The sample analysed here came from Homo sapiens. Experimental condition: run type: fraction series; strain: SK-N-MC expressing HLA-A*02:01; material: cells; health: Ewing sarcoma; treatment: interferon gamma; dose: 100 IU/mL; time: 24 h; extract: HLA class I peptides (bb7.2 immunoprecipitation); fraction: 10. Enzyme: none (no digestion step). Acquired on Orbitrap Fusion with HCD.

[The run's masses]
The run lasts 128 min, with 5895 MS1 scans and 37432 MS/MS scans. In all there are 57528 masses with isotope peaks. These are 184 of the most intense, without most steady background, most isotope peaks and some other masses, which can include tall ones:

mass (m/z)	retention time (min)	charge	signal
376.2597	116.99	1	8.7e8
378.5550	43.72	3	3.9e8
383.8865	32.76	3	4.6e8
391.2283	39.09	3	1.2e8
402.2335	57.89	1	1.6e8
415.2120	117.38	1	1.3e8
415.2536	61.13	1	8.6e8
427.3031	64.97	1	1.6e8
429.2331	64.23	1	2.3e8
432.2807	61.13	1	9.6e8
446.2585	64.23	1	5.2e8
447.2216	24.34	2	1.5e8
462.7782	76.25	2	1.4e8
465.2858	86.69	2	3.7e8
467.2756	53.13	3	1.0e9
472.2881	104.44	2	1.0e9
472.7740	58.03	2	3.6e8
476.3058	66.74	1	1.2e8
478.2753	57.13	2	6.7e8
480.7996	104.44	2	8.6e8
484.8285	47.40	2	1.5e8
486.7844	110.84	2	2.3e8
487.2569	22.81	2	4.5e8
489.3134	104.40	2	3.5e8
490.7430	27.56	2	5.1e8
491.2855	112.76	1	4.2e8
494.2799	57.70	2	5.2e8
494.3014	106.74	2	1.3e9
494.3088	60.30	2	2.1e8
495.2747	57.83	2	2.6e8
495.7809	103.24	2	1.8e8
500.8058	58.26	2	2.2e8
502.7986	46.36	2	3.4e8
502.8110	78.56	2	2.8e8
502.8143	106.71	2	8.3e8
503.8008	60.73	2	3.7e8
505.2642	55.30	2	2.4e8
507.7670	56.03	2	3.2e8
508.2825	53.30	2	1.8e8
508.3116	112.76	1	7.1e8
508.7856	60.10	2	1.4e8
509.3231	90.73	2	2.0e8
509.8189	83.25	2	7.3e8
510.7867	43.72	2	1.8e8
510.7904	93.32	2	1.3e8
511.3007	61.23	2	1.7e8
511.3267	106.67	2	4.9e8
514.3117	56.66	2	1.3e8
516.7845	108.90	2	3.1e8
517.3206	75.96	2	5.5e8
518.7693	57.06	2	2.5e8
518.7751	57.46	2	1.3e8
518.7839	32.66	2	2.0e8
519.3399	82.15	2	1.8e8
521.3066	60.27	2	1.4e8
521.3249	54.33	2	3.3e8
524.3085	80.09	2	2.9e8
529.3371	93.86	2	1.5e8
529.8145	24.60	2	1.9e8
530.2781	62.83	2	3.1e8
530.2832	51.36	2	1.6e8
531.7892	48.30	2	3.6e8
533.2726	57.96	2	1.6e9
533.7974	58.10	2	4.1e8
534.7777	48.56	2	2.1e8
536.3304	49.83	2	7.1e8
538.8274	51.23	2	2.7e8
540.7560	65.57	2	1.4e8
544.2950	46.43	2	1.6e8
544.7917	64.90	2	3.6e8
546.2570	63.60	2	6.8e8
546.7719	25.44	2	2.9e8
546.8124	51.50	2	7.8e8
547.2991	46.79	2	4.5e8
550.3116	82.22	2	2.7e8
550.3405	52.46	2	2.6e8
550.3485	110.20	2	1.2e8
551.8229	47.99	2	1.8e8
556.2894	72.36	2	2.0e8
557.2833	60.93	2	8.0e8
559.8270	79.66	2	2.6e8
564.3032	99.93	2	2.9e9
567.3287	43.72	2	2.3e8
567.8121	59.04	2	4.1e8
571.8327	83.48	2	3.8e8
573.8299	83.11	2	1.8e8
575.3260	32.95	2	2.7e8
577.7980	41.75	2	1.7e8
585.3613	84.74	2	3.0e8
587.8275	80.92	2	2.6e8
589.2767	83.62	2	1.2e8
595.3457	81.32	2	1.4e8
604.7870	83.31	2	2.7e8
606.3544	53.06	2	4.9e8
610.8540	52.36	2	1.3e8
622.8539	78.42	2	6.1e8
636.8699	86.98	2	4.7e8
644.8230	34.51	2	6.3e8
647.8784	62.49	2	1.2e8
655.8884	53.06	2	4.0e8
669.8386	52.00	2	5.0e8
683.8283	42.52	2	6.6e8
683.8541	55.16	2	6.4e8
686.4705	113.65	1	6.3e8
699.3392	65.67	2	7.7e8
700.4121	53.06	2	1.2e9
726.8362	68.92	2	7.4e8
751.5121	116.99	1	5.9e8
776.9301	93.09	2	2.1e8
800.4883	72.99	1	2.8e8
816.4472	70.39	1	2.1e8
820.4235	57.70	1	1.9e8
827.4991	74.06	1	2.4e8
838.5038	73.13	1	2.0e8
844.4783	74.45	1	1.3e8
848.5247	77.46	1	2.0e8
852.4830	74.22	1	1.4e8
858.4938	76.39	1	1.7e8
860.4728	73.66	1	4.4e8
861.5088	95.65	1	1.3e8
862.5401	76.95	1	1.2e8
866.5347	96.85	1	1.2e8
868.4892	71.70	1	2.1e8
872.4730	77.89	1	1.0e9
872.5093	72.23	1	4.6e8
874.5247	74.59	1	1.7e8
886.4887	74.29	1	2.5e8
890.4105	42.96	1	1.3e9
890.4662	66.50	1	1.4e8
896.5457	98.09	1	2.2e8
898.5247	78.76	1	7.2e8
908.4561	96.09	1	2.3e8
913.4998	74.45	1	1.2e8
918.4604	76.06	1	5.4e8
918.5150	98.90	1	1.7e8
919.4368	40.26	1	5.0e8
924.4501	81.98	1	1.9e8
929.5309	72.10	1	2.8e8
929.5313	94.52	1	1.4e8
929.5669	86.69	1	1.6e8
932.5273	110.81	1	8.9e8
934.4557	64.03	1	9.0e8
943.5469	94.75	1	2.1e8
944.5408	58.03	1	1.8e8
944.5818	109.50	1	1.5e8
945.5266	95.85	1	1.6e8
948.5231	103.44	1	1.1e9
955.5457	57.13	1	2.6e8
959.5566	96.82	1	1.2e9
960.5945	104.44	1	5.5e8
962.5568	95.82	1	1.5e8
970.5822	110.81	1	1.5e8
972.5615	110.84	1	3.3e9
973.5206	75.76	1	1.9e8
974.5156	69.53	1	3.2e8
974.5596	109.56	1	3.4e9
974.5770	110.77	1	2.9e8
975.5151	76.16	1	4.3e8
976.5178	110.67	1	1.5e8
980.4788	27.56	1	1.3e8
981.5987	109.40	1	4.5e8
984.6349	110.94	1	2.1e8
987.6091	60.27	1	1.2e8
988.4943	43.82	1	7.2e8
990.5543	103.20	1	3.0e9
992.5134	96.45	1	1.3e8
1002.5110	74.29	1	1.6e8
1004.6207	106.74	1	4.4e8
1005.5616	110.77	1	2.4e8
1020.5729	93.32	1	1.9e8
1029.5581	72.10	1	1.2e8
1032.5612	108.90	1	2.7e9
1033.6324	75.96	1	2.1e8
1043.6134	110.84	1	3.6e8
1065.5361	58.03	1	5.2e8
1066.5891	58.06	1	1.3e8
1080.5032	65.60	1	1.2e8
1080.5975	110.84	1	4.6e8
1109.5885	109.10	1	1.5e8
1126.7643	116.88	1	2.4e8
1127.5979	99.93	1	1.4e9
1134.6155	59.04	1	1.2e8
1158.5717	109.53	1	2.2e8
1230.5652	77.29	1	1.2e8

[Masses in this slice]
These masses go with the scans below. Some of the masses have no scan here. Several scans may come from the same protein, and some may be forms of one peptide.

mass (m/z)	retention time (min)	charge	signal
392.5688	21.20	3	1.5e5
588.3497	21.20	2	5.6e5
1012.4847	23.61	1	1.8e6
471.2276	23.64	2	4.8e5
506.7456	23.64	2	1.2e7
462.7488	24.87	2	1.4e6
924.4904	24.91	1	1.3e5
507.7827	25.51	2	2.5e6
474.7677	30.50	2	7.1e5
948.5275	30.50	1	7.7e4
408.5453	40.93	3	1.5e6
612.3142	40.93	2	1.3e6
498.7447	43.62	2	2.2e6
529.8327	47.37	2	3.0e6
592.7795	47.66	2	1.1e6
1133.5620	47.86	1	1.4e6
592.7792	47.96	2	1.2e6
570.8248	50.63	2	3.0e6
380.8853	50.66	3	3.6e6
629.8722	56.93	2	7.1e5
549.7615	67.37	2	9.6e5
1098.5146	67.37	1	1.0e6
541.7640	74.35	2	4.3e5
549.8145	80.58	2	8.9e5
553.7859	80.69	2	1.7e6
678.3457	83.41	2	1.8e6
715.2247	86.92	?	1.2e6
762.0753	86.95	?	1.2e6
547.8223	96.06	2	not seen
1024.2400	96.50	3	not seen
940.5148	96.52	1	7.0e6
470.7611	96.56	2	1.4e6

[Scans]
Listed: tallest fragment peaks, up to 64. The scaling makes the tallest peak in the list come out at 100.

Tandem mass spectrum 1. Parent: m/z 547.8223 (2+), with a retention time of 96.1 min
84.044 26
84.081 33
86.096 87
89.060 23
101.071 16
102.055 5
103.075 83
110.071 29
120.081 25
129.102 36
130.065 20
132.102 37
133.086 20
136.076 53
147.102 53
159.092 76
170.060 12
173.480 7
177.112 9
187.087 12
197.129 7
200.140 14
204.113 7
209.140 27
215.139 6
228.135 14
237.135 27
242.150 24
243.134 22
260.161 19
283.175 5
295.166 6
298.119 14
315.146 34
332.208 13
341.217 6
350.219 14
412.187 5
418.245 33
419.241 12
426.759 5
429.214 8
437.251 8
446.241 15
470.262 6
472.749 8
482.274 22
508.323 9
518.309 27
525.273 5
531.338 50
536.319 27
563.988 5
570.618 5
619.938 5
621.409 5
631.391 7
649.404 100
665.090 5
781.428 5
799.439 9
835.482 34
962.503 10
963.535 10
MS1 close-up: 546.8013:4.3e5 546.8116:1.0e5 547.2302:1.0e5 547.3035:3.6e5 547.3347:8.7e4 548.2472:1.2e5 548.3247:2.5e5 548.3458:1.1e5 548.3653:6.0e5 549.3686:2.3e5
Putative IDs:
  HVLSVIWQL, 99%
Source protein: Dimethyladenosine transferase 2, mitochondrial (TFB2M, Q9H5Q4)
Annotated peaks: y1 at 132.102, y2 at 260.161, y3 at 446.241, b2 at 237.135, b3 at 350.219, b4 at 437.251, b5 at 536.319, b6 at 649.404, b7 at 835.482, b7^2 at 418.245, b8 at 963.535, b8^2 at 482.274, y2-H2O at 242.150, y2-NH3 at 243.134, y3-NH3 at 429.214, b3-H2O at 332.208, b4-H2O at 419.241, b5-H2O at 518.309, b6-H2O at 631.391, a2 at 209.140, a5 at 508.323, a6 at 621.409, internal WQ at 315.146, Imm-Q-NH3 at 84.044, Imm-L/I at 86.096, Imm-Q at 101.071, Imm-H at 110.071, Imm-W at 159.092

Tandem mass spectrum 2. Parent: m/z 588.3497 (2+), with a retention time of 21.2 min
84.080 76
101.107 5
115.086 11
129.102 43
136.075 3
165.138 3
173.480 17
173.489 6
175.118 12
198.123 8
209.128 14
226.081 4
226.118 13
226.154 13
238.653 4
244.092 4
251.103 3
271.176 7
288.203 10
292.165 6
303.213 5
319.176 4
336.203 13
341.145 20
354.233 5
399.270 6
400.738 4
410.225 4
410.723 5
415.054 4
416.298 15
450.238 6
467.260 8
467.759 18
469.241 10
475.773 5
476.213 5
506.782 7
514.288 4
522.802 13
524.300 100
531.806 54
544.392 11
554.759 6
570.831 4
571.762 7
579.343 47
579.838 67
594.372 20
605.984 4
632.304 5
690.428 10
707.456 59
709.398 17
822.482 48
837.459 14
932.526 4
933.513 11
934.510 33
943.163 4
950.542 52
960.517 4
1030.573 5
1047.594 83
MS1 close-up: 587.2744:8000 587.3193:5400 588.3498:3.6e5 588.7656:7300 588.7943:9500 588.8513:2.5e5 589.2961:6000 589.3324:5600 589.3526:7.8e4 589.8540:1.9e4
Putative IDs:
  KPQDYKKRL, 99%
Source protein: Catenin beta-1 (CTNNB1, P35222)
Annotated peaks: y2 at 288.203, y3 at 416.298, y4 at 544.392, y5 at 707.456, y5^2 at 354.233, y6 at 822.482, y7 at 950.542, y7^2 at 475.773, y8 at 1047.594, y8^2 at 524.300, b2 at 226.154, b4 at 469.241, b5 at 632.304, b8^2 at 522.802, y2-NH3 at 271.176, y3-NH3 at 399.270, y5-NH3 at 690.428, y7-H2O at 932.526, y7-NH3 at 933.513, y7-NH3^2 at 467.260, y8-NH3 at 1030.573, b2-NH3 at 209.128, b3-H2O at 336.203, b4-H2O^2 at 226.118, b8-NH3^2 at 514.288, a1 at 101.107, precursor-H2O^2 at 579.343, precursor-NH3^2 at 579.838, internal QD at 244.092, internal YK at 292.165, internal PQD at 341.145, Imm-K-NH3 at 84.080, Imm-Y at 136.075

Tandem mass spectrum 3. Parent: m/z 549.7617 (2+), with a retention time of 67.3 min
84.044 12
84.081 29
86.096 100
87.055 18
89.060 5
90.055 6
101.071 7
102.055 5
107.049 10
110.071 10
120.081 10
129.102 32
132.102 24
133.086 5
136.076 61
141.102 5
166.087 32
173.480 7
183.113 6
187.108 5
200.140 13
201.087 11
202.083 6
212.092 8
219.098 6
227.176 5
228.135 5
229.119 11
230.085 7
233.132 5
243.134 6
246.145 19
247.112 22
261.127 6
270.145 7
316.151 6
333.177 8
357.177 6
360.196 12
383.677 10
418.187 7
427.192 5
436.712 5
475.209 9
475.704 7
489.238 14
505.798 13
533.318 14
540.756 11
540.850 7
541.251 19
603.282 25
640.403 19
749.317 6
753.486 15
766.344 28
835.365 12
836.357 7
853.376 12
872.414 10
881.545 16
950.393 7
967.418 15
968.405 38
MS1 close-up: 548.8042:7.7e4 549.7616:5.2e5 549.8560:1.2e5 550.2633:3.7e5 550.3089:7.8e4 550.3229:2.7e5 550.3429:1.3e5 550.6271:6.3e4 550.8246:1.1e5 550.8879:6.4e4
Putative IDs:
  VM(ox)LENYSNL, 99%
Source protein: Zinc finger protein 12 (ZNF12, P17014) (or a close relative)
Annotated peaks: y1 at 132.102, y2 at 246.145, y3 at 333.177, b2 at 247.112, b3 at 360.196, b4 at 489.238, b5 at 603.282, b6 at 766.344, b7 at 853.376, b8 at 967.418, y2-H2O at 228.135, y2-NH3 at 229.119, y3-NH3 at 316.151, b2-CH4SO at 183.113, b6-NH3 at 749.317, b7-H2O at 835.365, b7-NH3 at 836.357, b8-NH3 at 950.393, precursor-H2O^2 at 540.756, precursor-NH3^2 at 541.251, internal SN at 202.083, internal M(ox)L-CO at 233.132, internal LE at 243.134, internal M(ox)L at 261.127, internal LEN at 357.177, Imm-E-H2O at 84.044, Imm-L/I at 86.096, Imm-N at 87.055, Imm-E at 102.055, Imm-Y at 136.076

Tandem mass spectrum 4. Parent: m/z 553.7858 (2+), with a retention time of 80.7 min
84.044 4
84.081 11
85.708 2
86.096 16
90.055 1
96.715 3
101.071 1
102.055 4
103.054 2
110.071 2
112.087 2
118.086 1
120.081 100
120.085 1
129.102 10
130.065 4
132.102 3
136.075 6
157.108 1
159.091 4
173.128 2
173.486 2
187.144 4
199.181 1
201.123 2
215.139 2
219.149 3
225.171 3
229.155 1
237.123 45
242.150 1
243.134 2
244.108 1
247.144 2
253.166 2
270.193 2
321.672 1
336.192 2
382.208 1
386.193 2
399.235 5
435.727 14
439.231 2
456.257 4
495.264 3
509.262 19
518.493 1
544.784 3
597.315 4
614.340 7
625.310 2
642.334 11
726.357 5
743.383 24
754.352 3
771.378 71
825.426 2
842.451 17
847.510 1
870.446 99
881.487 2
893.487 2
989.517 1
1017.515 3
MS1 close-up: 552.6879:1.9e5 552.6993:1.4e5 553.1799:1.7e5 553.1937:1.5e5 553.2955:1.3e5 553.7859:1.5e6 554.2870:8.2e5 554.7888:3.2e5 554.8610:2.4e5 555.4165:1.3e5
Putative IDs:
  RLEGWEVFA, 99%
Source protein: NADH dehydrogenase [ubiquinone] 1 alpha subcomplex subunit 11 (NDUFA11, Q86Y39)
Annotated peaks: y1 at 90.055, y2 at 237.123, y3 at 336.192, b2 at 270.193, b3 at 399.235, b4 at 456.257, b5 at 642.334, b5^2 at 321.672, b6 at 771.378, b6^2 at 386.193, b7 at 870.446, b7^2 at 435.727, b8 at 1017.515, b8^2 at 509.262, b2-NH3 at 253.166, b3-NH3 at 382.208, b4-NH3 at 439.231, b5-NH3 at 625.310, b6-NH3 at 754.352, a5 at 614.340, a6 at 743.383, a7 at 842.451, a8 at 989.517, precursor-H2O^2 at 544.784, internal LE-CO at 215.139, internal VF-CO at 219.149, internal LE at 243.134, internal GW at 244.108, internal VF at 247.144, Imm-E-H2O at 84.044, Imm-L/I at 86.096, Imm-E at 102.055, Imm-R-NH3 at 112.087, Imm-F at 120.081, Imm-W at 159.091

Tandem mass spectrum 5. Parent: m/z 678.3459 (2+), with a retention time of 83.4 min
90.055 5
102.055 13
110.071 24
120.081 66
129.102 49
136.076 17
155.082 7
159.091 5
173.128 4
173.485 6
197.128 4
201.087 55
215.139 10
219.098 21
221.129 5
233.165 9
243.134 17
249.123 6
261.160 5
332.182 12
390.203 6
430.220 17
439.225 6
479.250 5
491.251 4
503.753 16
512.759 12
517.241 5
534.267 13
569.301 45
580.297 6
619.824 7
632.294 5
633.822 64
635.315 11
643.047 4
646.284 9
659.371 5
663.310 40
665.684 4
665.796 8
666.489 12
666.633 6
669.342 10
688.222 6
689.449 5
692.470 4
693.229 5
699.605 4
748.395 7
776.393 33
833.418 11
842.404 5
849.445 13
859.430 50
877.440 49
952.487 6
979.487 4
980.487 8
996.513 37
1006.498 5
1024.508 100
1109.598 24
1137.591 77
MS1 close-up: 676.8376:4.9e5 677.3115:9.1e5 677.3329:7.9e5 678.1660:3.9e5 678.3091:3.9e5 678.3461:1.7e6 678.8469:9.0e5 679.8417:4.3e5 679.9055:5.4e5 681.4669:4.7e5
Putative IDs:
  RTFEEITFLEA, 99%
Source protein: Receptor-interacting serine/threonine-protein kinase 2 (RIPK2, O43353)
Annotated peaks: y1 at 90.055, y2 at 219.098, y3 at 332.182, y4 at 479.250, y5 at 580.297, b4 at 534.267, b5 at 663.310, b6 at 776.393, b7 at 877.440, b7^2 at 439.225, b8 at 1024.508, b8^2 at 512.759, b9 at 1137.591, b9^2 at 569.301, b10^2 at 633.822, y2-H2O at 201.087, b4-NH3 at 517.241, b5-NH3 at 646.284, b7-H2O at 859.430, b7-H2O^2 at 430.220, b8-H2O at 1006.498, b8-H2O^2 at 503.753, a5 at 635.315, a6 at 748.395, a7 at 849.445, a8 at 996.513, a9 at 1109.598, precursor-H2O^2 at 669.342, internal IT-H2O at 197.128, internal IT at 215.139, internal TF-CO at 221.129, internal FL-CO at 233.165, internal EI at 243.134, internal TF at 249.123, internal FL at 261.160, internal FLE at 390.203, internal EITF at 491.251, Imm-E at 102.055, Imm-F at 120.081

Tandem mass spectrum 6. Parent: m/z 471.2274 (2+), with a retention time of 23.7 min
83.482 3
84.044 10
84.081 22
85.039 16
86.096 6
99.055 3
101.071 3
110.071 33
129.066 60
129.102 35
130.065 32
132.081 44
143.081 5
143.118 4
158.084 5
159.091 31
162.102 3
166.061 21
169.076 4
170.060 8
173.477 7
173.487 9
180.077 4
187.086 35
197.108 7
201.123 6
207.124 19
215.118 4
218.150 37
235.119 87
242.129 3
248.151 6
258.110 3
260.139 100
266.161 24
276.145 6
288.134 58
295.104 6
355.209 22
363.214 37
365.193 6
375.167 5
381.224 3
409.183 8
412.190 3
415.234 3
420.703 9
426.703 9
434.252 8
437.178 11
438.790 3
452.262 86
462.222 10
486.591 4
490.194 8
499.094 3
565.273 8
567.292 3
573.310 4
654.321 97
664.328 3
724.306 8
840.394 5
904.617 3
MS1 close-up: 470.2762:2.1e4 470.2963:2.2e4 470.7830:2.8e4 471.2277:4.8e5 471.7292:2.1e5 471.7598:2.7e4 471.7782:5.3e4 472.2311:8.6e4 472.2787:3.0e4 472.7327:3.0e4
Putative IDs:
  TWSDPHKA, 99%
Source protein: L-xylulose reductase (DCXR, Q7Z4W1)
Annotated peaks: y2 at 218.150, y3 at 355.209, y4 at 452.262, y5 at 567.292, y6 at 654.321, y7 at 840.394, y7^2 at 420.703, b2 at 288.134, b3 at 375.167, b4 at 490.194, b6 at 724.306, b7^2 at 426.703, y2-NH3 at 201.123, y4-H2O at 434.252, y7-NH3^2 at 412.190, a2 at 260.139, precursor-H2O^2 at 462.222, internal PH-CO at 207.124, internal PH at 235.119, internal HK at 266.161, internal PHK at 363.214, internal SDPH at 437.178, Imm-K-NH3 at 84.081, Imm-H at 110.071, Imm-W at 159.091

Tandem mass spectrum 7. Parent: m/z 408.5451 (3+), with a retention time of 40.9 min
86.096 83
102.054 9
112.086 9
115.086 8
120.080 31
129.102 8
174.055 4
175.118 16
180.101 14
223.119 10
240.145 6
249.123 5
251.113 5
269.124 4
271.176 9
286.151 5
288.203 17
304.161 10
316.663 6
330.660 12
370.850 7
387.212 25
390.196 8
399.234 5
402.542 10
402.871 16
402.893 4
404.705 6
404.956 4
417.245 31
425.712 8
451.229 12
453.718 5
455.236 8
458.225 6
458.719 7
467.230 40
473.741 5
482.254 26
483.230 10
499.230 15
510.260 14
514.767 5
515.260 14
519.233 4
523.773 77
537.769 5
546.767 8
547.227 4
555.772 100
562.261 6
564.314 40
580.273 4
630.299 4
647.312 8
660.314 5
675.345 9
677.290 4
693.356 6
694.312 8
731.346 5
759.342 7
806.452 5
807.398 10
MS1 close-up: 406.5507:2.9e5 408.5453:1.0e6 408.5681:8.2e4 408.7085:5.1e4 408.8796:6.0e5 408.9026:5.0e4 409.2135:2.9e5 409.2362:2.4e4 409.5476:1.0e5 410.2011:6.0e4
Putative IDs:
  IM(ox)RNEFERL, 99%
Source protein: Pre-mRNA-splicing factor SPF27 (BCAS2, O75934)
Annotated peaks: y2 at 288.203, y3 at 417.245, y4 at 564.314, y5 at 693.356, y6 at 807.398, y7^2 at 482.254, y8^2 at 555.772, y8^3 at 370.850, b5 at 660.314, b5^2 at 330.660, b8^2 at 546.767, y2-NH3 at 271.176, y3-H2O at 399.234, y5-H2O at 675.345, y7-NH3^2 at 473.741, y8-CH4SO^2 at 523.773, precursor-CH4SO^3 at 387.212, precursor-H2O^3 at 402.542, precursor-NH3^3 at 402.871, internal ER at 286.151, internal M(ox)RNE at 547.227, internal EFER at 562.261, Imm-L/I at 86.096, Imm-E at 102.054, Imm-R-NH3 at 112.086, Imm-F at 120.080

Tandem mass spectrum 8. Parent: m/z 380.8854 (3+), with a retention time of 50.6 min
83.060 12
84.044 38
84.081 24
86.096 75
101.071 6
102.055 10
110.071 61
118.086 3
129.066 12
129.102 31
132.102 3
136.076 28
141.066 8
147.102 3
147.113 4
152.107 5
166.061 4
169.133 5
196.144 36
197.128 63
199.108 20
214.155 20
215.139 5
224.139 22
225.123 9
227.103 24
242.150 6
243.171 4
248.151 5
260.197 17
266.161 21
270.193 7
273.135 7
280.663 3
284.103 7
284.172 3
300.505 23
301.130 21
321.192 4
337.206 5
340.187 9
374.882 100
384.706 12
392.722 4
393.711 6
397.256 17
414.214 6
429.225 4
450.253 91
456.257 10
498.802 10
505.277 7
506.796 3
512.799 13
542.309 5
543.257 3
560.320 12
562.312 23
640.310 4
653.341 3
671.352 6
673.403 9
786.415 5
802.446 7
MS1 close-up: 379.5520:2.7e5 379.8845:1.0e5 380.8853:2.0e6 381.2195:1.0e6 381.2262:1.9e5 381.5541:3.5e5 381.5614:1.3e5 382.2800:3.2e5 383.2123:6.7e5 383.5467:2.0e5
Putative IDs:
  QLPELYHKI, 99%
Source protein: Voltage-gated potassium channel subunit beta-1 (KCNAB1, Q14722) (or a close relative)
Annotated peaks: y1 at 132.102, y2 at 260.197, y3 at 397.256, y4 at 560.320, y4^2 at 280.663, y5 at 673.403, y5^2 at 337.206, y6 at 802.446, y7^2 at 450.253, y7^3 at 300.505, y8^2 at 506.796, b2 at 242.150, b8^2 at 505.277, y2-NH3 at 243.171, y4-H2O at 542.309, y6-H2O^2 at 392.722, b2-H2O at 224.139, b2-NH3 at 225.123, b3-H2O at 321.192, a1 at 101.071, a2 at 214.155, precursor-H2O^3 at 374.882, internal PE-CO at 199.108, internal PE at 227.103, internal HK at 266.161, internal YH-CO at 273.135, internal YH at 301.130, internal LPE at 340.187, internal LYH at 414.214, internal YHK at 429.225, internal ELYH at 543.257, internal PELYH at 640.310, Imm-E-H2O at 84.044, Imm-K-NH3 at 84.081, Imm-L/I at 86.096, Imm-E at 102.055, Imm-H at 110.071, Imm-Y at 136.076

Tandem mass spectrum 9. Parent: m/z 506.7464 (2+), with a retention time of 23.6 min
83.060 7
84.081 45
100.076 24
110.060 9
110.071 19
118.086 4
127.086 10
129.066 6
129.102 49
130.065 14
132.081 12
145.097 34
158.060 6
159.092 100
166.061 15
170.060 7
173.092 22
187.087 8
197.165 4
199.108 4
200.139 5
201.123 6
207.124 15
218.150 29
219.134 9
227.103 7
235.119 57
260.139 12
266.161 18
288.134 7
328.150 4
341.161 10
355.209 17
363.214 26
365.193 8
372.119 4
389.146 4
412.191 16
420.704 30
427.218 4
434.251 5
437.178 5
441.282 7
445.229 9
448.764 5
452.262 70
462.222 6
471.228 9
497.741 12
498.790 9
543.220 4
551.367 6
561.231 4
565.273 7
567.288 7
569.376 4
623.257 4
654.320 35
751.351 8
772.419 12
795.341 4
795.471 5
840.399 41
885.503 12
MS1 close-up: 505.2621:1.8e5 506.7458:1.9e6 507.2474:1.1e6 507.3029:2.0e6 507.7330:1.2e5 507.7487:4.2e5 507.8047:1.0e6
Compared with scan 6, the neutral mass is about 71.04 Da heavier. Recurring here: scan 6's y2, y3, y4, y5, y6, y7 and y7^2. Shifted by that mass, divided by the ion's charge: that scan's b4 to 561.231 (b5 here), b6 to 795.341 (b7 here), b7^2 to 462.222 (b8^2 here).
Putative IDs:
  ATWSDPHKA, 99%
Source protein: L-xylulose reductase (DCXR, Q7Z4W1)
Annotated peaks: y2 at 218.150, y3 at 355.209, y4 at 452.262, y5 at 567.288, y6 at 654.320, y7 at 840.399, y7^2 at 420.704, y8^2 at 471.228, b2 at 173.092, b5 at 561.231, b7 at 795.341, b8^2 at 462.222, y2-H2O at 200.139, y2-NH3 at 201.123, y4-H2O at 434.251, y7-NH3^2 at 412.191, b3-H2O at 341.161, b5-H2O at 543.220, a2 at 145.097, precursor-H2O^2 at 497.741, internal PH-CO at 207.124, internal PH at 235.119, internal TW-CO at 260.139, internal HK at 266.161, internal TW at 288.134, internal PHK at 363.214, internal WSD at 389.146, internal SDPH at 437.178, Imm-K-NH3 at 84.081, Imm-H at 110.071, Imm-W at 159.092
Looks chimeric with: KLAKQPETV/2 at m/z 507.30, with y1 at 118.086, y2 at 219.134, y4 at 445.229, b5 at 569.376, y7 at 772.419, b7 at 795.471, y8 at 885.503

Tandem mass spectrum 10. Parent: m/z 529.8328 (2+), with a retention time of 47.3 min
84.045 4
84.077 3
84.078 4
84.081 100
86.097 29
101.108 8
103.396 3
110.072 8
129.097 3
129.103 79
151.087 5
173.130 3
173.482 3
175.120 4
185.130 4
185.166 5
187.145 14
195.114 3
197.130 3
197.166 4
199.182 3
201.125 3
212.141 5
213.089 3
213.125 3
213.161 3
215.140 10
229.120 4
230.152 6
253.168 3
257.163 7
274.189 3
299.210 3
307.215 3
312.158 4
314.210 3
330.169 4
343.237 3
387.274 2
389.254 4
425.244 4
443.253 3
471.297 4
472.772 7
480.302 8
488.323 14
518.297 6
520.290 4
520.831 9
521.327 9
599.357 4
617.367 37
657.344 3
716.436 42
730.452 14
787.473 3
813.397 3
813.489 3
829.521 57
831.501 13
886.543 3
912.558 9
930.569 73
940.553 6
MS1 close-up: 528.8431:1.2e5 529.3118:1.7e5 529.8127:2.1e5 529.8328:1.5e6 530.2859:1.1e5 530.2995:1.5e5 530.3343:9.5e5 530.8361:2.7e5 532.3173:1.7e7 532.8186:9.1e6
Putative IDs:
  KTIVETIRV, 99%
Source protein: Protein mono-ADP-ribosyltransferase PARP9 (PARP9, Q8IXQ6)
Annotated peaks: y2 at 274.189, y3 at 387.274, y4 at 488.323, y5 at 617.367, y6 at 716.436, y7 at 829.521, y8 at 930.569, b2 at 230.152, b3 at 343.237, b8^2 at 471.297, y2-NH3 at 257.163, y5-H2O at 599.357, y8-H2O at 912.558, b2-H2O at 212.141, b2-NH3 at 213.125, a1 at 101.108, precursor-H2O^2 at 520.831, precursor-NH3^2 at 521.327, internal IV-CO at 185.166, internal TI-CO at 187.145, internal TI-H2O at 197.130, internal VE-CO at 201.125, internal IV at 213.161, internal TI at 215.140, internal VE at 229.120, internal VET-H2O at 312.158, internal TIV at 314.210, internal VET at 330.169, internal TIVE at 443.253, Imm-E-H2O at 84.045, Imm-K-NH3 at 84.081, Imm-L/I at 86.097

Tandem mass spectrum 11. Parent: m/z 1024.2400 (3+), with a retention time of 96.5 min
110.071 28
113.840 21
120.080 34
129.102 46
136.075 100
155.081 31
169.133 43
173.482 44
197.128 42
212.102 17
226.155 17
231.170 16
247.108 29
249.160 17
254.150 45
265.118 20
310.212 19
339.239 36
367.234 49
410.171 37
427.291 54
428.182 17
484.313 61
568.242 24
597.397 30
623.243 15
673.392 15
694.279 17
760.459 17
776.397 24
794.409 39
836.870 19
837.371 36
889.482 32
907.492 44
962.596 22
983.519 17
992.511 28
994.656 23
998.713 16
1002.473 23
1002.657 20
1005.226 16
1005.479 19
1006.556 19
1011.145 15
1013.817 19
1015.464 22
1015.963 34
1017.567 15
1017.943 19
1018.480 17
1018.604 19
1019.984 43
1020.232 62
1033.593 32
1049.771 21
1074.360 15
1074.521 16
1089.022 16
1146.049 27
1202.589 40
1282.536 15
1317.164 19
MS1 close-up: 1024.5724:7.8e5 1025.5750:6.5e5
Putative IDs: no peptide assigned

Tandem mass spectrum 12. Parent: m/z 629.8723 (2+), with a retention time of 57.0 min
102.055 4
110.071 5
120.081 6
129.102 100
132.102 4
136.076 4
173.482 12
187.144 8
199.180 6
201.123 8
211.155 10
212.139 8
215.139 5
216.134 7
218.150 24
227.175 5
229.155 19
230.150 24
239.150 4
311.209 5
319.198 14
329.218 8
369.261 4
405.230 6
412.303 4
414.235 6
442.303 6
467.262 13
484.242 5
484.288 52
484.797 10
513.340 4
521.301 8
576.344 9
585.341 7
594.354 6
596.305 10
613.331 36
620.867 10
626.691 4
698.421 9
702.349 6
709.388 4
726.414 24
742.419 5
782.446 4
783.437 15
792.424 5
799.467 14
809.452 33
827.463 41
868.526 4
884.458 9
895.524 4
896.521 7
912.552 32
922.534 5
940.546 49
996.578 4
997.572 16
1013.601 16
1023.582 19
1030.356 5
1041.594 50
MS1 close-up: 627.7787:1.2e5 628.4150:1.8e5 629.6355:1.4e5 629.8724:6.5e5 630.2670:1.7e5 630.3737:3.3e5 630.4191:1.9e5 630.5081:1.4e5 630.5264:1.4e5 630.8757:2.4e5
Putative IDs:
  RVLDELTLTKA, 99%
Source protein: Keratin, type I cytoskeletal 10 (KRT10, P13645) (or a close relative), a common contaminant
Annotated peaks: y2 at 218.150, y3 at 319.198, b3 at 369.261, b4 at 484.288, b5 at 613.331, b6 at 726.414, b7 at 827.463, b7^2 at 414.235, b8 at 940.546, b9 at 1041.594, b9^2 at 521.301, y2-NH3 at 201.123, b2-NH3 at 239.150, b4-NH3 at 467.262, b5-NH3 at 596.305, b6-NH3 at 709.388, b7-H2O at 809.452, b7-H2O^2 at 405.230, b8-H2O at 922.534, b9-H2O at 1023.582, b10-H2O^2 at 576.344, a6 at 698.421, a7 at 799.467, a8 at 912.552, a9 at 1013.601, precursor-H2O^2 at 620.867, internal LT-CO at 187.144, internal TK-H2O at 212.139, internal LT at 215.139, internal TK at 230.150, Imm-E at 102.055

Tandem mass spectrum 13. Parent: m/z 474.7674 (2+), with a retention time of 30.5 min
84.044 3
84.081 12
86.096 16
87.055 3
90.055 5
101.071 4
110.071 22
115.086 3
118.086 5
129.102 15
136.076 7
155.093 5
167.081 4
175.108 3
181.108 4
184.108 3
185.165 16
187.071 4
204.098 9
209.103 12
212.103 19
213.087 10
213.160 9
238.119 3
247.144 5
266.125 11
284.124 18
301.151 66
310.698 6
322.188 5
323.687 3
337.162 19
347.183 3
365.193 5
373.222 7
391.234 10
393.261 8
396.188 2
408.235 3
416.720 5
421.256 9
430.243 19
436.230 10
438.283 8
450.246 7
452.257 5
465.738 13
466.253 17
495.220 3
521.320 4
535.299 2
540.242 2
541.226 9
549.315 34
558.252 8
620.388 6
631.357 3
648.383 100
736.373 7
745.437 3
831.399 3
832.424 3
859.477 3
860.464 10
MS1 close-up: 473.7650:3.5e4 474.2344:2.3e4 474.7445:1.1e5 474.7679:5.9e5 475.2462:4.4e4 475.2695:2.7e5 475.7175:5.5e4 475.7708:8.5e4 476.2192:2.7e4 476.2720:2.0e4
Putative IDs:
  VLAHQVPNA, 99%
Source protein: Ribosome biogenesis protein NOP53 (NOP53, Q9NZM5)
Annotated peaks: y1 at 90.055, y2 at 204.098, y3 at 301.151, y7 at 736.373, b2 at 213.160, b4 at 421.256, b5 at 549.315, b6 at 648.383, b7 at 745.437, b7^2 at 373.222, b8 at 859.477, b8^2 at 430.243, y2-NH3 at 187.071, y3-NH3 at 284.124, y8-NH3 at 832.424, y8-NH3^2 at 416.720, b6-NH3 at 631.357, a2 at 185.165, a4 at 393.261, a5 at 521.320, a6 at 620.388, precursor-NH3^2 at 466.253, internal AH-CO at 181.108, internal PN-CO at 184.108, internal AH at 209.103, internal PN at 212.103, internal HQ at 266.125, internal LAH at 322.188, internal AHQ at 337.162, internal HQV at 365.193, internal AHQV at 436.230, internal LAHQ at 450.246, Imm-Q-NH3 at 84.044, Imm-L/I at 86.096, Imm-N at 87.055, Imm-Q at 101.071, Imm-H at 110.071

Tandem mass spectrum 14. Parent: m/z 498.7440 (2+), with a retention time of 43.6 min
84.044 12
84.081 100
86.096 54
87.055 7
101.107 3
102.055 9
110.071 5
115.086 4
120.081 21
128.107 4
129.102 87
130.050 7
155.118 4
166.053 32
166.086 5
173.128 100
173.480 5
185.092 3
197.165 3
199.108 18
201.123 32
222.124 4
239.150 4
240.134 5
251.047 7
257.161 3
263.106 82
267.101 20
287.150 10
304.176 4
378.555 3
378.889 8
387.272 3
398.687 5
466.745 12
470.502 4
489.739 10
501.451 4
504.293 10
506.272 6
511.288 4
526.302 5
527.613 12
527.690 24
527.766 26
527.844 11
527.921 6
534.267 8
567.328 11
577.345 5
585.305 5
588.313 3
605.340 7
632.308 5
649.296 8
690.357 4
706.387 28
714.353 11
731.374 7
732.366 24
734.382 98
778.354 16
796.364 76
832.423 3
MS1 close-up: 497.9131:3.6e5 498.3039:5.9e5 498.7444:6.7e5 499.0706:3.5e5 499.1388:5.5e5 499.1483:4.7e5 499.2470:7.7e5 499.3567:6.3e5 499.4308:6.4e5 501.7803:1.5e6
Putative IDs:
  SLFRTEPM(ox), 99%
Source protein: Catenin beta-1 (CTNNB1, P35222)
Annotated peaks: y1 at 166.053, y2 at 263.106, y5 at 649.296, y6 at 796.364, y6^2 at 398.687, b2 at 201.123, b4 at 504.293, b5 at 605.340, b6 at 734.382, y2-CH4SO at 199.108, y6-CH4SO at 732.366, y6-H2O at 778.354, b5-NH3 at 588.313, a2 at 173.128, a5 at 577.345, a6 at 706.387, precursor-CH4SO^2 at 466.745, precursor-H2O^2 at 489.739, internal FR at 304.176, internal FRTE at 534.267, Imm-E-H2O at 84.044, Imm-L/I at 86.096, Imm-E at 102.055, Imm-F at 120.081

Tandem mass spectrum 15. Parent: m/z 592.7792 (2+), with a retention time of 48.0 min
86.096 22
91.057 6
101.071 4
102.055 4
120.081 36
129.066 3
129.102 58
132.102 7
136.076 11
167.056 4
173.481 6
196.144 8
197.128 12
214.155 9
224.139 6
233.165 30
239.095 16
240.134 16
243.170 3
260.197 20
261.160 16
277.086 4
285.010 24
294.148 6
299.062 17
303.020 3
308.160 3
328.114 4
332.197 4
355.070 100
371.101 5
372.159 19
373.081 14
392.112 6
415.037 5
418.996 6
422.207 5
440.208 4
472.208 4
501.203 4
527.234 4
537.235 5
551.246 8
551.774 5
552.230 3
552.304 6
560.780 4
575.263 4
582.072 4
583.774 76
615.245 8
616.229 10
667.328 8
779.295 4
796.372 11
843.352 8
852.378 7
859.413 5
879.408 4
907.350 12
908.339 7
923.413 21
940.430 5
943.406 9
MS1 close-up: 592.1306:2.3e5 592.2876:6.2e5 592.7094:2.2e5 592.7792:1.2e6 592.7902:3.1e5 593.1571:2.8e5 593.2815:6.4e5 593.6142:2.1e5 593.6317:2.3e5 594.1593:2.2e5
Putative IDs:
  QLM(ox)EDYEKL, 99%
Source protein: Alpha-actinin-1 (ACTN1, P12814)
Annotated peaks: y1 at 132.102, y2 at 260.197, y4 at 552.304, y5 at 667.328, y6 at 796.372, y7 at 943.406, y7^2 at 472.208, b8^2 at 527.234, y2-NH3 at 243.170, y7-CH4SO at 879.408, y7-CH4SO^2 at 440.208, b2-H2O at 224.139, b3-NH3 at 372.159, b4-NH3 at 501.203, b5-H2O at 615.245, b5-NH3 at 616.229, b6-NH3 at 779.295, b7-H2O at 907.350, b7-NH3 at 908.339, a1 at 101.071, a2 at 214.155, precursor-CH4SO^2 at 560.780, precursor-H2O^2 at 583.774, internal M(ox)ED at 392.112, Imm-L/I at 86.096, Imm-E at 102.055, Imm-Y at 136.076
Looks chimeric with: FLASDLDQKM(ox)/2 at m/z 592.29, with b2 at 261.160, y2 at 294.148, b3 at 332.197, y3 at 422.207, y4 at 537.235, y7 at 852.378, y8 at 923.413

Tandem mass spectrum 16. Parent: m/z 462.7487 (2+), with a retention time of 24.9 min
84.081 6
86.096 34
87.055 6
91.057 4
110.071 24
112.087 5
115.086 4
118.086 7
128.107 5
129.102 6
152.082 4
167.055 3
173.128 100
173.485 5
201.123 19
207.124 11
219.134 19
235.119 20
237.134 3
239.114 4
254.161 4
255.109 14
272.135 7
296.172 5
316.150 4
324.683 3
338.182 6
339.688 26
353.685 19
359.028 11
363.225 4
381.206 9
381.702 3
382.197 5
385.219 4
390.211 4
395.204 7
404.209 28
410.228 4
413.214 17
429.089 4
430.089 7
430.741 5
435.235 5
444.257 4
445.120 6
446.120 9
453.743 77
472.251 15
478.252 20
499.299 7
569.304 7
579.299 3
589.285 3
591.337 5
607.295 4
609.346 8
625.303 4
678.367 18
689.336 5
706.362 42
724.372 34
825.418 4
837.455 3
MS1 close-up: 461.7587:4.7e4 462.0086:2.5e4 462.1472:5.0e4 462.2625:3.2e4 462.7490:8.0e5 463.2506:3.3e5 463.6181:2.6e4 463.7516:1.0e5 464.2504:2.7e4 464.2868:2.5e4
Putative IDs:
  SLDRPHTV, 99%
Source protein: Transducin beta-like protein 3 (TBL3, Q12788)
Annotated peaks: y1 at 118.086, y2 at 219.134, y5 at 609.346, y6 at 724.372, y7 at 837.455, b2 at 201.123, b3 at 316.150, b4 at 472.251, b5 at 569.304, b6 at 706.362, b6^2 at 353.685, b7^2 at 404.209, y3-H2O at 338.182, y4-H2O at 435.235, y5-H2O at 591.337, y5-H2O^2 at 296.172, y7-H2O^2 at 410.228, b6-NH3 at 689.336, b7-H2O^2 at 395.204, a2 at 173.128, a4 at 444.257, a6 at 678.367, precursor-H2O^2 at 453.743, internal PH-CO at 207.124, internal PH at 235.119, internal HT at 239.114, internal RP at 254.161, internal DR at 272.135, internal LDR at 385.219, Imm-L/I at 86.096, Imm-H at 110.071, Imm-R-NH3 at 112.087

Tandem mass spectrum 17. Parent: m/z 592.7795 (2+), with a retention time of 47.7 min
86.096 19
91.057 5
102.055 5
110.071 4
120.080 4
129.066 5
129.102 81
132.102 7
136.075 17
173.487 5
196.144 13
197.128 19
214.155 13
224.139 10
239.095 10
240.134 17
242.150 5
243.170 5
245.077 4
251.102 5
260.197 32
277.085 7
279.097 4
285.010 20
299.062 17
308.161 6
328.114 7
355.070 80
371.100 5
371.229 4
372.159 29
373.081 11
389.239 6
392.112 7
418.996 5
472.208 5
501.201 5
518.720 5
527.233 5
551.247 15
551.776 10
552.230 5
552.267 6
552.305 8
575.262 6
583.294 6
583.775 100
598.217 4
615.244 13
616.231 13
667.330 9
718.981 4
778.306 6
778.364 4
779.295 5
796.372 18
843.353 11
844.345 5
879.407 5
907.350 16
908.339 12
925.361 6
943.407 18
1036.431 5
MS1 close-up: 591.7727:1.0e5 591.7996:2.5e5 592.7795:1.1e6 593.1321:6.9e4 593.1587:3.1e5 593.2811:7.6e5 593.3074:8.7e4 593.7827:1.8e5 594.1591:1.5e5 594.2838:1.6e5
Same precursor as scan 15 and at about the same time. Shared peaks include scan 15's b8^2, y1, y2, y4, y5, y6, y7 and y7^2.
Putative IDs:
  QLM(ox)EDYEKL, 99%
Source protein: Alpha-actinin-1 (ACTN1, P12814)
Annotated peaks: y1 at 132.102, y2 at 260.197, y3 at 389.239, y4 at 552.305, y5 at 667.330, y6 at 796.372, y7 at 943.407, y7^2 at 472.208, b2 at 242.150, b7 at 925.361, b8^2 at 527.233, y2-NH3 at 243.170, y3-H2O at 371.229, y6-H2O at 778.364, y7-CH4SO at 879.407, b2-H2O at 224.139, b3-NH3 at 372.159, b4-NH3 at 501.201, b5-H2O at 615.244, b5-NH3 at 616.231, b6-H2O at 778.306, b6-NH3 at 779.295, b7-H2O at 907.350, b7-NH3 at 908.339, b8-NH3 at 1036.431, b8-NH3^2 at 518.720, a2 at 214.155, precursor-H2O^2 at 583.775, internal ED at 245.077, internal DY-CO at 251.102, internal M(ox)E at 277.085, internal DY at 279.097, internal M(ox)ED at 392.112, Imm-L/I at 86.096, Imm-E at 102.055, Imm-Y at 136.075

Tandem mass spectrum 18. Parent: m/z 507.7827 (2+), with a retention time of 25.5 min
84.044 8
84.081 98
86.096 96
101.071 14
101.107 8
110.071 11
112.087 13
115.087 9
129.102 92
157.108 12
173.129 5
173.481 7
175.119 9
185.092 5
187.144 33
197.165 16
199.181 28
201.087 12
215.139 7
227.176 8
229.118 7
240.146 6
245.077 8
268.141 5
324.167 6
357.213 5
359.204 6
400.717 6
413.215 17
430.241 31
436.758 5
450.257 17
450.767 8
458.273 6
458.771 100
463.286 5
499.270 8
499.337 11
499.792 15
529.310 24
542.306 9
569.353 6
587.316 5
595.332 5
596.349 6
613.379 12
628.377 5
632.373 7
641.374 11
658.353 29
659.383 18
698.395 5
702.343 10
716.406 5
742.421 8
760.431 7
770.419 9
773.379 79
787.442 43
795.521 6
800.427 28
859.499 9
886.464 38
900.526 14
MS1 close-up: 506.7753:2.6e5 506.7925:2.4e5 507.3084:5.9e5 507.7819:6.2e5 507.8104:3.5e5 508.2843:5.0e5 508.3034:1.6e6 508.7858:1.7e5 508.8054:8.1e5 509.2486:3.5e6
Putative IDs:
  KIDEVPSRA, 99%
Source protein: Coiled-coil domain-containing protein 93 (CCDC93, Q567U6)
Annotated peaks: y4 at 430.241, y5 at 529.310, y6 at 658.353, y7 at 773.379, y8 at 886.464, b3 at 357.213, y4-NH3 at 413.215, a1 at 101.107, precursor-NH3^2 at 499.270, Imm-E-H2O at 84.044, Imm-K-NH3 at 84.081, Imm-L/I at 86.096, Imm-R-NH3 at 112.087
Looks chimeric with: ILQGRVKEA/2 at m/z 507.31, with b2 at 227.176, y6 at 659.383, y7 at 787.442, b7 at 795.521, y8 at 900.526

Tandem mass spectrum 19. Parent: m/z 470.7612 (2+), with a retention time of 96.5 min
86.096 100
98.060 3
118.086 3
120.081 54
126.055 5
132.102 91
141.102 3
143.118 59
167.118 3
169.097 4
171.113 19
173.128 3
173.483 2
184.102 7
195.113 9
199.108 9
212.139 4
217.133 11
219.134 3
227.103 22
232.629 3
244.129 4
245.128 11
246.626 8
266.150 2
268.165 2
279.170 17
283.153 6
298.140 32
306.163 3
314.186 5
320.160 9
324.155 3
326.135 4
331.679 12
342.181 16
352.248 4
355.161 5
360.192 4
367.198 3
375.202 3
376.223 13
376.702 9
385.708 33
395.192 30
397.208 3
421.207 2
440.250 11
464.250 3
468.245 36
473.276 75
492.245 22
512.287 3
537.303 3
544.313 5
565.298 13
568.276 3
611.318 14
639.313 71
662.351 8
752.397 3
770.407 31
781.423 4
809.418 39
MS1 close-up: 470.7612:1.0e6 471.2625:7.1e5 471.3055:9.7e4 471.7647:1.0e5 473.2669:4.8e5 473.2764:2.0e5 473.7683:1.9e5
Putative IDs:
  GLPEAPPFL, 99%
Source protein: snRNA-activating protein complex subunit 4 (SNAPC4, Q5SXM2)
Annotated peaks: y1 at 132.102, y2 at 279.170, y3 at 376.223, y4 at 473.276, y5 at 544.313, y7 at 770.407, b2 at 171.113, b3 at 268.165, b4 at 397.208, b5 at 468.245, b6 at 565.298, b7 at 662.351, b8 at 809.418, y7-H2O at 752.397, a2 at 143.118, a5 at 440.250, a6 at 537.303, a8 at 781.423, internal AP-CO at 141.102, internal PP-CO at 167.118, internal AP at 169.097, internal PP at 195.113, internal PE-CO at 199.108, internal PF-CO at 217.133, internal PE at 227.103, internal PF at 245.128, internal APP at 266.150, internal PEA at 298.140, internal PPF at 342.181, internal PEAP at 395.192, internal PEAPP at 492.245, internal PEAPPF at 639.313, Imm-L/I at 86.096, Imm-F at 120.081

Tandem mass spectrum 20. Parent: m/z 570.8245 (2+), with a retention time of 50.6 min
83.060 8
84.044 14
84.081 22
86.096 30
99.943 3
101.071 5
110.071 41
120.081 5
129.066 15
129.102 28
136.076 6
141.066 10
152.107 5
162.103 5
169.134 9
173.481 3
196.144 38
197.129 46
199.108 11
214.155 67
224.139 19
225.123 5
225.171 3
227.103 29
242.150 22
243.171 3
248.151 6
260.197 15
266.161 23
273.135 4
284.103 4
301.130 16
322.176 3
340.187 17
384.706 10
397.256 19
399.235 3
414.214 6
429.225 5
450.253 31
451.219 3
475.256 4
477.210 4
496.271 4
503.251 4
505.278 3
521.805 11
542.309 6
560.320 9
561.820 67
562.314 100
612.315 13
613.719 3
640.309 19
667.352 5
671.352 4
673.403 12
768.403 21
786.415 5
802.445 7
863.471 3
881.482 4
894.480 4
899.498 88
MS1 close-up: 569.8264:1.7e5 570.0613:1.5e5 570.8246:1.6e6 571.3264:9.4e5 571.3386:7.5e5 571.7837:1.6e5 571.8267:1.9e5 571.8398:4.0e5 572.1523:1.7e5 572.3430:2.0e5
The same neutral mass as scan 8, at another charge and at about the same time. The peaks in common include scan 8's b2, b8^2, y2, y3, y4, y5, y6 and y7^2.
Putative IDs:
  QLPELYHKI, 99%
Source protein: Voltage-gated potassium channel subunit beta-1 (KCNAB1, Q14722) (or a close relative)
Annotated peaks: y2 at 260.197, y3 at 397.256, y4 at 560.320, y5 at 673.403, y6 at 802.445, y7 at 899.498, y7^2 at 450.253, b2 at 242.150, b8^2 at 505.278, y2-NH3 at 243.171, y4-H2O at 542.309, y7-H2O at 881.482, b2-H2O at 224.139, b2-NH3 at 225.123, b3-NH3 at 322.176, b4-NH3 at 451.219, b8-H2O^2 at 496.271, a1 at 101.071, a2 at 214.155, precursor-H2O^2 at 561.820, precursor-NH3^2 at 562.314, internal PE-CO at 199.108, internal PE at 227.103, internal HK at 266.161, internal YH-CO at 273.135, internal YH at 301.130, internal LPE at 340.187, internal LYH at 414.214, internal YHK at 429.225, internal PELY at 503.251, internal PELYH at 640.309, internal PELYHK at 768.403, Imm-E-H2O at 84.044, Imm-K-NH3 at 84.081, Imm-L/I at 86.096, Imm-H at 110.071, Imm-Y at 136.076

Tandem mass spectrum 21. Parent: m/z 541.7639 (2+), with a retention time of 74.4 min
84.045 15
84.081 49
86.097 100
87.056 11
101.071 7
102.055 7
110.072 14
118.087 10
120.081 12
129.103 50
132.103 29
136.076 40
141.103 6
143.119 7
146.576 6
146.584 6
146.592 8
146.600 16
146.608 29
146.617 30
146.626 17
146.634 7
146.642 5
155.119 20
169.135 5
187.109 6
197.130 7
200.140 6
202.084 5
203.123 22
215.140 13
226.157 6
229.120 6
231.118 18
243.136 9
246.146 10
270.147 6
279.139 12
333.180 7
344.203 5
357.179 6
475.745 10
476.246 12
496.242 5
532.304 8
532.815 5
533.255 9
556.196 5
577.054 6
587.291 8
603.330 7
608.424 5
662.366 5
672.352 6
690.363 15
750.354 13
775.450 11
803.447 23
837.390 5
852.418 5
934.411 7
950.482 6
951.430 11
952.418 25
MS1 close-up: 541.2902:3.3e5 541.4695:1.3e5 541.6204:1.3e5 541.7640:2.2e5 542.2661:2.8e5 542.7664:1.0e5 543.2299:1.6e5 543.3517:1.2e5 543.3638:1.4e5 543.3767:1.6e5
Compared with scan 3, the neutral mass is about 16.00 Da lighter. Recurring here: scan 3's y1, y2 and y3. Shifted by that mass: that scan's b2 to 231.118, b3 to 344.203, b5 to 587.291, b6 to 750.354, b7 to 837.390.
Putative IDs:
  VMLENYSNL, 99%
Source protein: Zinc finger protein 12 (ZNF12, P17014) (or a close relative)
Annotated peaks: y1 at 132.103, y2 at 246.146, y3 at 333.180, y4 at 496.242, y7 at 852.418, b2 at 231.118, b3 at 344.203, b5 at 587.291, b6 at 750.354, b7 at 837.390, b8 at 951.430, y2-NH3 at 229.120, b8-NH3 at 934.411, a2 at 203.123, precursor-NH3^2 at 533.255, internal LEN at 357.179, Imm-E-H2O at 84.045, Imm-L/I at 86.097, Imm-N at 87.056, Imm-E at 102.055, Imm-Y at 136.076
Looks chimeric with: RIFGESIM(ox)I/2 at m/z 541.29, with y2 at 279.139, b5 at 603.330, b6 at 690.363, b7 at 803.447, b8 at 950.482

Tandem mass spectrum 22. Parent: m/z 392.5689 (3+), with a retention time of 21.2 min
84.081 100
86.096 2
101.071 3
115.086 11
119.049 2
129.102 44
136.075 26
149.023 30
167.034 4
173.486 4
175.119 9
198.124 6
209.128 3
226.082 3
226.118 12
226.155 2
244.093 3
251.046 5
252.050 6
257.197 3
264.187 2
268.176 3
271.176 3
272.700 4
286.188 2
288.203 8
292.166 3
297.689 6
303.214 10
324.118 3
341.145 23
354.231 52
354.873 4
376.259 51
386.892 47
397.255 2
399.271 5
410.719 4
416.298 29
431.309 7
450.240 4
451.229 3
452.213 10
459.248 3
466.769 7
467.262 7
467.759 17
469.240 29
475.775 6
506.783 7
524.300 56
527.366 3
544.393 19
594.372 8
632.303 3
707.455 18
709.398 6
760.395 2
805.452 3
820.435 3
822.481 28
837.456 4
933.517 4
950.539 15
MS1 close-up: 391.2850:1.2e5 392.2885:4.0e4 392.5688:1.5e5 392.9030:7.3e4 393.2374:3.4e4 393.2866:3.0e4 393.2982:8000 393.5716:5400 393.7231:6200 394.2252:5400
The same neutral mass as scan 2, at another charge and at about the same time. The peaks in common include that scan's y3, y4, y5, y5^2, y6, y7, y7^2 and y8^2.
Putative IDs:
  KPQDYKKRL, 99%
Source protein: Catenin beta-1 (CTNNB1, P35222)
Annotated peaks: y2 at 288.203, y3 at 416.298, y4 at 544.393, y4^2 at 272.700, y5 at 707.455, y5^2 at 354.231, y6 at 822.481, y7 at 950.539, y7^2 at 475.775, y8^2 at 524.300, b2 at 226.155, b4 at 469.240, b5 at 632.303, b6 at 760.395, y2-NH3 at 271.176, y3-NH3 at 399.271, y4-NH3 at 527.366, y4-NH3^2 at 264.187, y6-NH3 at 805.452, y7-NH3 at 933.517, y7-H2O^2 at 466.769, y7-NH3^2 at 467.262, b2-NH3 at 209.128, b4-H2O at 451.229, b4-NH3 at 452.213, b4-H2O^2 at 226.118, precursor-NH3^3 at 386.892, internal QD at 244.093, internal KK at 257.197, internal YK at 292.166, internal PQD at 341.145, Imm-K-NH3 at 84.081, Imm-L/I at 86.096, Imm-Q at 101.071, Imm-Y at 136.075

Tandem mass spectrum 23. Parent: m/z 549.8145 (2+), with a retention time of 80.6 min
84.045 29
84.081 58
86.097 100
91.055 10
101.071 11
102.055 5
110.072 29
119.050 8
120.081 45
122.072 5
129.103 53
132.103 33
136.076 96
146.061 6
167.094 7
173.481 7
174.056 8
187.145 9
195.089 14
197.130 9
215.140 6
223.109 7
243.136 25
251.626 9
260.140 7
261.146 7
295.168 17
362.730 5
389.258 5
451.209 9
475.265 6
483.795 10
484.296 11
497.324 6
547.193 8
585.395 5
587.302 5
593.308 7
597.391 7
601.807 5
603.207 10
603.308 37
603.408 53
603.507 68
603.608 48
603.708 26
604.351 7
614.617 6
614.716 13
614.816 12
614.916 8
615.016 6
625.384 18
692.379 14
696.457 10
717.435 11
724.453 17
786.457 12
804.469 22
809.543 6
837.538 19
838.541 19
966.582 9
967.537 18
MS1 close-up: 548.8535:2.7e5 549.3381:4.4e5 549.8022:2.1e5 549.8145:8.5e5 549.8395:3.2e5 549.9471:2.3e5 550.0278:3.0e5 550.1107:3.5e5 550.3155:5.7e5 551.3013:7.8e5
Putative IDs:
  KLFSQLSYL, 99%
Source protein: Zinc finger protein 12 (ZNF12, P17014)
Annotated peaks: y1 at 132.103, y2 at 295.168, b3 at 389.258, b5 at 604.351, b6 at 717.435, b7 at 804.469, b8 at 967.537, b7-H2O at 786.457, b8-H2O^2 at 475.265, Imm-Q-NH3 at 84.045, Imm-K-NH3 at 84.081, Imm-L/I at 86.097, Imm-Q at 101.071, Imm-F at 120.081, Imm-Y at 136.076
Looks chimeric with: RLINQVLEL/2 at m/z 549.34, with y2 at 261.146, b4 at 497.324, b5 at 625.384, b6 at 724.453, b7 at 837.538, b8 at 966.582

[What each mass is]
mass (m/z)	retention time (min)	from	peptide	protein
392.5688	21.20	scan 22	KPQDYKKRL	CTNNB1
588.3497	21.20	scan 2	KPQDYKKRL	CTNNB1
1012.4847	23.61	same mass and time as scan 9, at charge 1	ATWSDPHKA	DCXR
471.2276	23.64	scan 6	TWSDPHKA	DCXR
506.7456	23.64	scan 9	ATWSDPHKA	DCXR
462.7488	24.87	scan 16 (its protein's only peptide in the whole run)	SLDRPHTV	TBL3 (rests on one peptide)
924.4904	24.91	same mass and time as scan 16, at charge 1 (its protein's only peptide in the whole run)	SLDRPHTV	TBL3 (rests on one peptide)
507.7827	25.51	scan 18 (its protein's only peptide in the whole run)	KIDEVPSRA	CCDC93 (rests on one peptide)
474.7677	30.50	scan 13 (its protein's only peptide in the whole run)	VLAHQVPNA	NOP53 (rests on one peptide)
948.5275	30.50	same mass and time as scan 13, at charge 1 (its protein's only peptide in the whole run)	VLAHQVPNA	NOP53 (rests on one peptide)
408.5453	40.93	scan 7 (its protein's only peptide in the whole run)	IM(ox)RNEFERL	BCAS2 (rests on one peptide)
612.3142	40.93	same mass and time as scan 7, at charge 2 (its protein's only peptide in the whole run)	IM(ox)RNEFERL	BCAS2 (rests on one peptide)
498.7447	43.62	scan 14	SLFRTEPM(ox)	CTNNB1
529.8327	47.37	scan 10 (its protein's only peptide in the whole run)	KTIVETIRV	PARP9 (rests on one peptide)
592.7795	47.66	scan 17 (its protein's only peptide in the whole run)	QLM(ox)EDYEKL	ACTN1 (rests on one peptide)
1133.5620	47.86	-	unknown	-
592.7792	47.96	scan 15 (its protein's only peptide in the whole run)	QLM(ox)EDYEKL	ACTN1 (rests on one peptide)
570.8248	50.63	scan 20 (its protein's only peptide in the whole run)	QLPELYHKI	KCNAB1 (or a close relative) (rests on one peptide)
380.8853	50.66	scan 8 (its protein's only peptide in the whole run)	QLPELYHKI	KCNAB1 (or a close relative) (rests on one peptide)
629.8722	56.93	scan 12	RVLDELTLTKA	KRT10 (or a close relative), a contaminant
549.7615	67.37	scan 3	VM(ox)LENYSNL	ZNF12 (or a close relative)
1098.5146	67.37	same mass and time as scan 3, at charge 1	VM(ox)LENYSNL	ZNF12 (or a close relative)
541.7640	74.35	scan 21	VMLENYSNL	ZNF12 (or a close relative)
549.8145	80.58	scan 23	KLFSQLSYL	ZNF12
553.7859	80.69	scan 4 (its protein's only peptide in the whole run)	RLEGWEVFA	NDUFA11 (rests on one peptide)
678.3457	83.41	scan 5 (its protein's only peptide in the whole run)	RTFEEITFLEA	RIPK2 (rests on one peptide)
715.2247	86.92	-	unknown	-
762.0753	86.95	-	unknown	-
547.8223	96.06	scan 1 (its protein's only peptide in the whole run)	HVLSVIWQL	TFB2M (rests on one peptide)
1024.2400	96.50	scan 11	unknown	-
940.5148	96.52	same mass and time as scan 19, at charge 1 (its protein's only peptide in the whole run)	GLPEAPPFL	SNAPC4 (rests on one peptide)
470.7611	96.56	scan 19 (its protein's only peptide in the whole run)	GLPEAPPFL	SNAPC4 (rests on one peptide)

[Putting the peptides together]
- Scans 2, 14 and 22: 2 peptides of Catenin beta-1 (CTNNB1, P35222). These scans cover residues 666-674 and 681-688 of its 781 residues.
- Scans 3, 21 and 23: 2 peptides of Zinc finger protein 12 (ZNF12, P17014). These scans cover residues 36-44 and 500-508 of its 697 residues. 1 of the peptides could also come from a close relative.
- Scans 6 and 9: 2 peptides of L-xylulose reductase (DCXR, Q7Z4W1). These scans cover residues 189-197 of its 244 residues.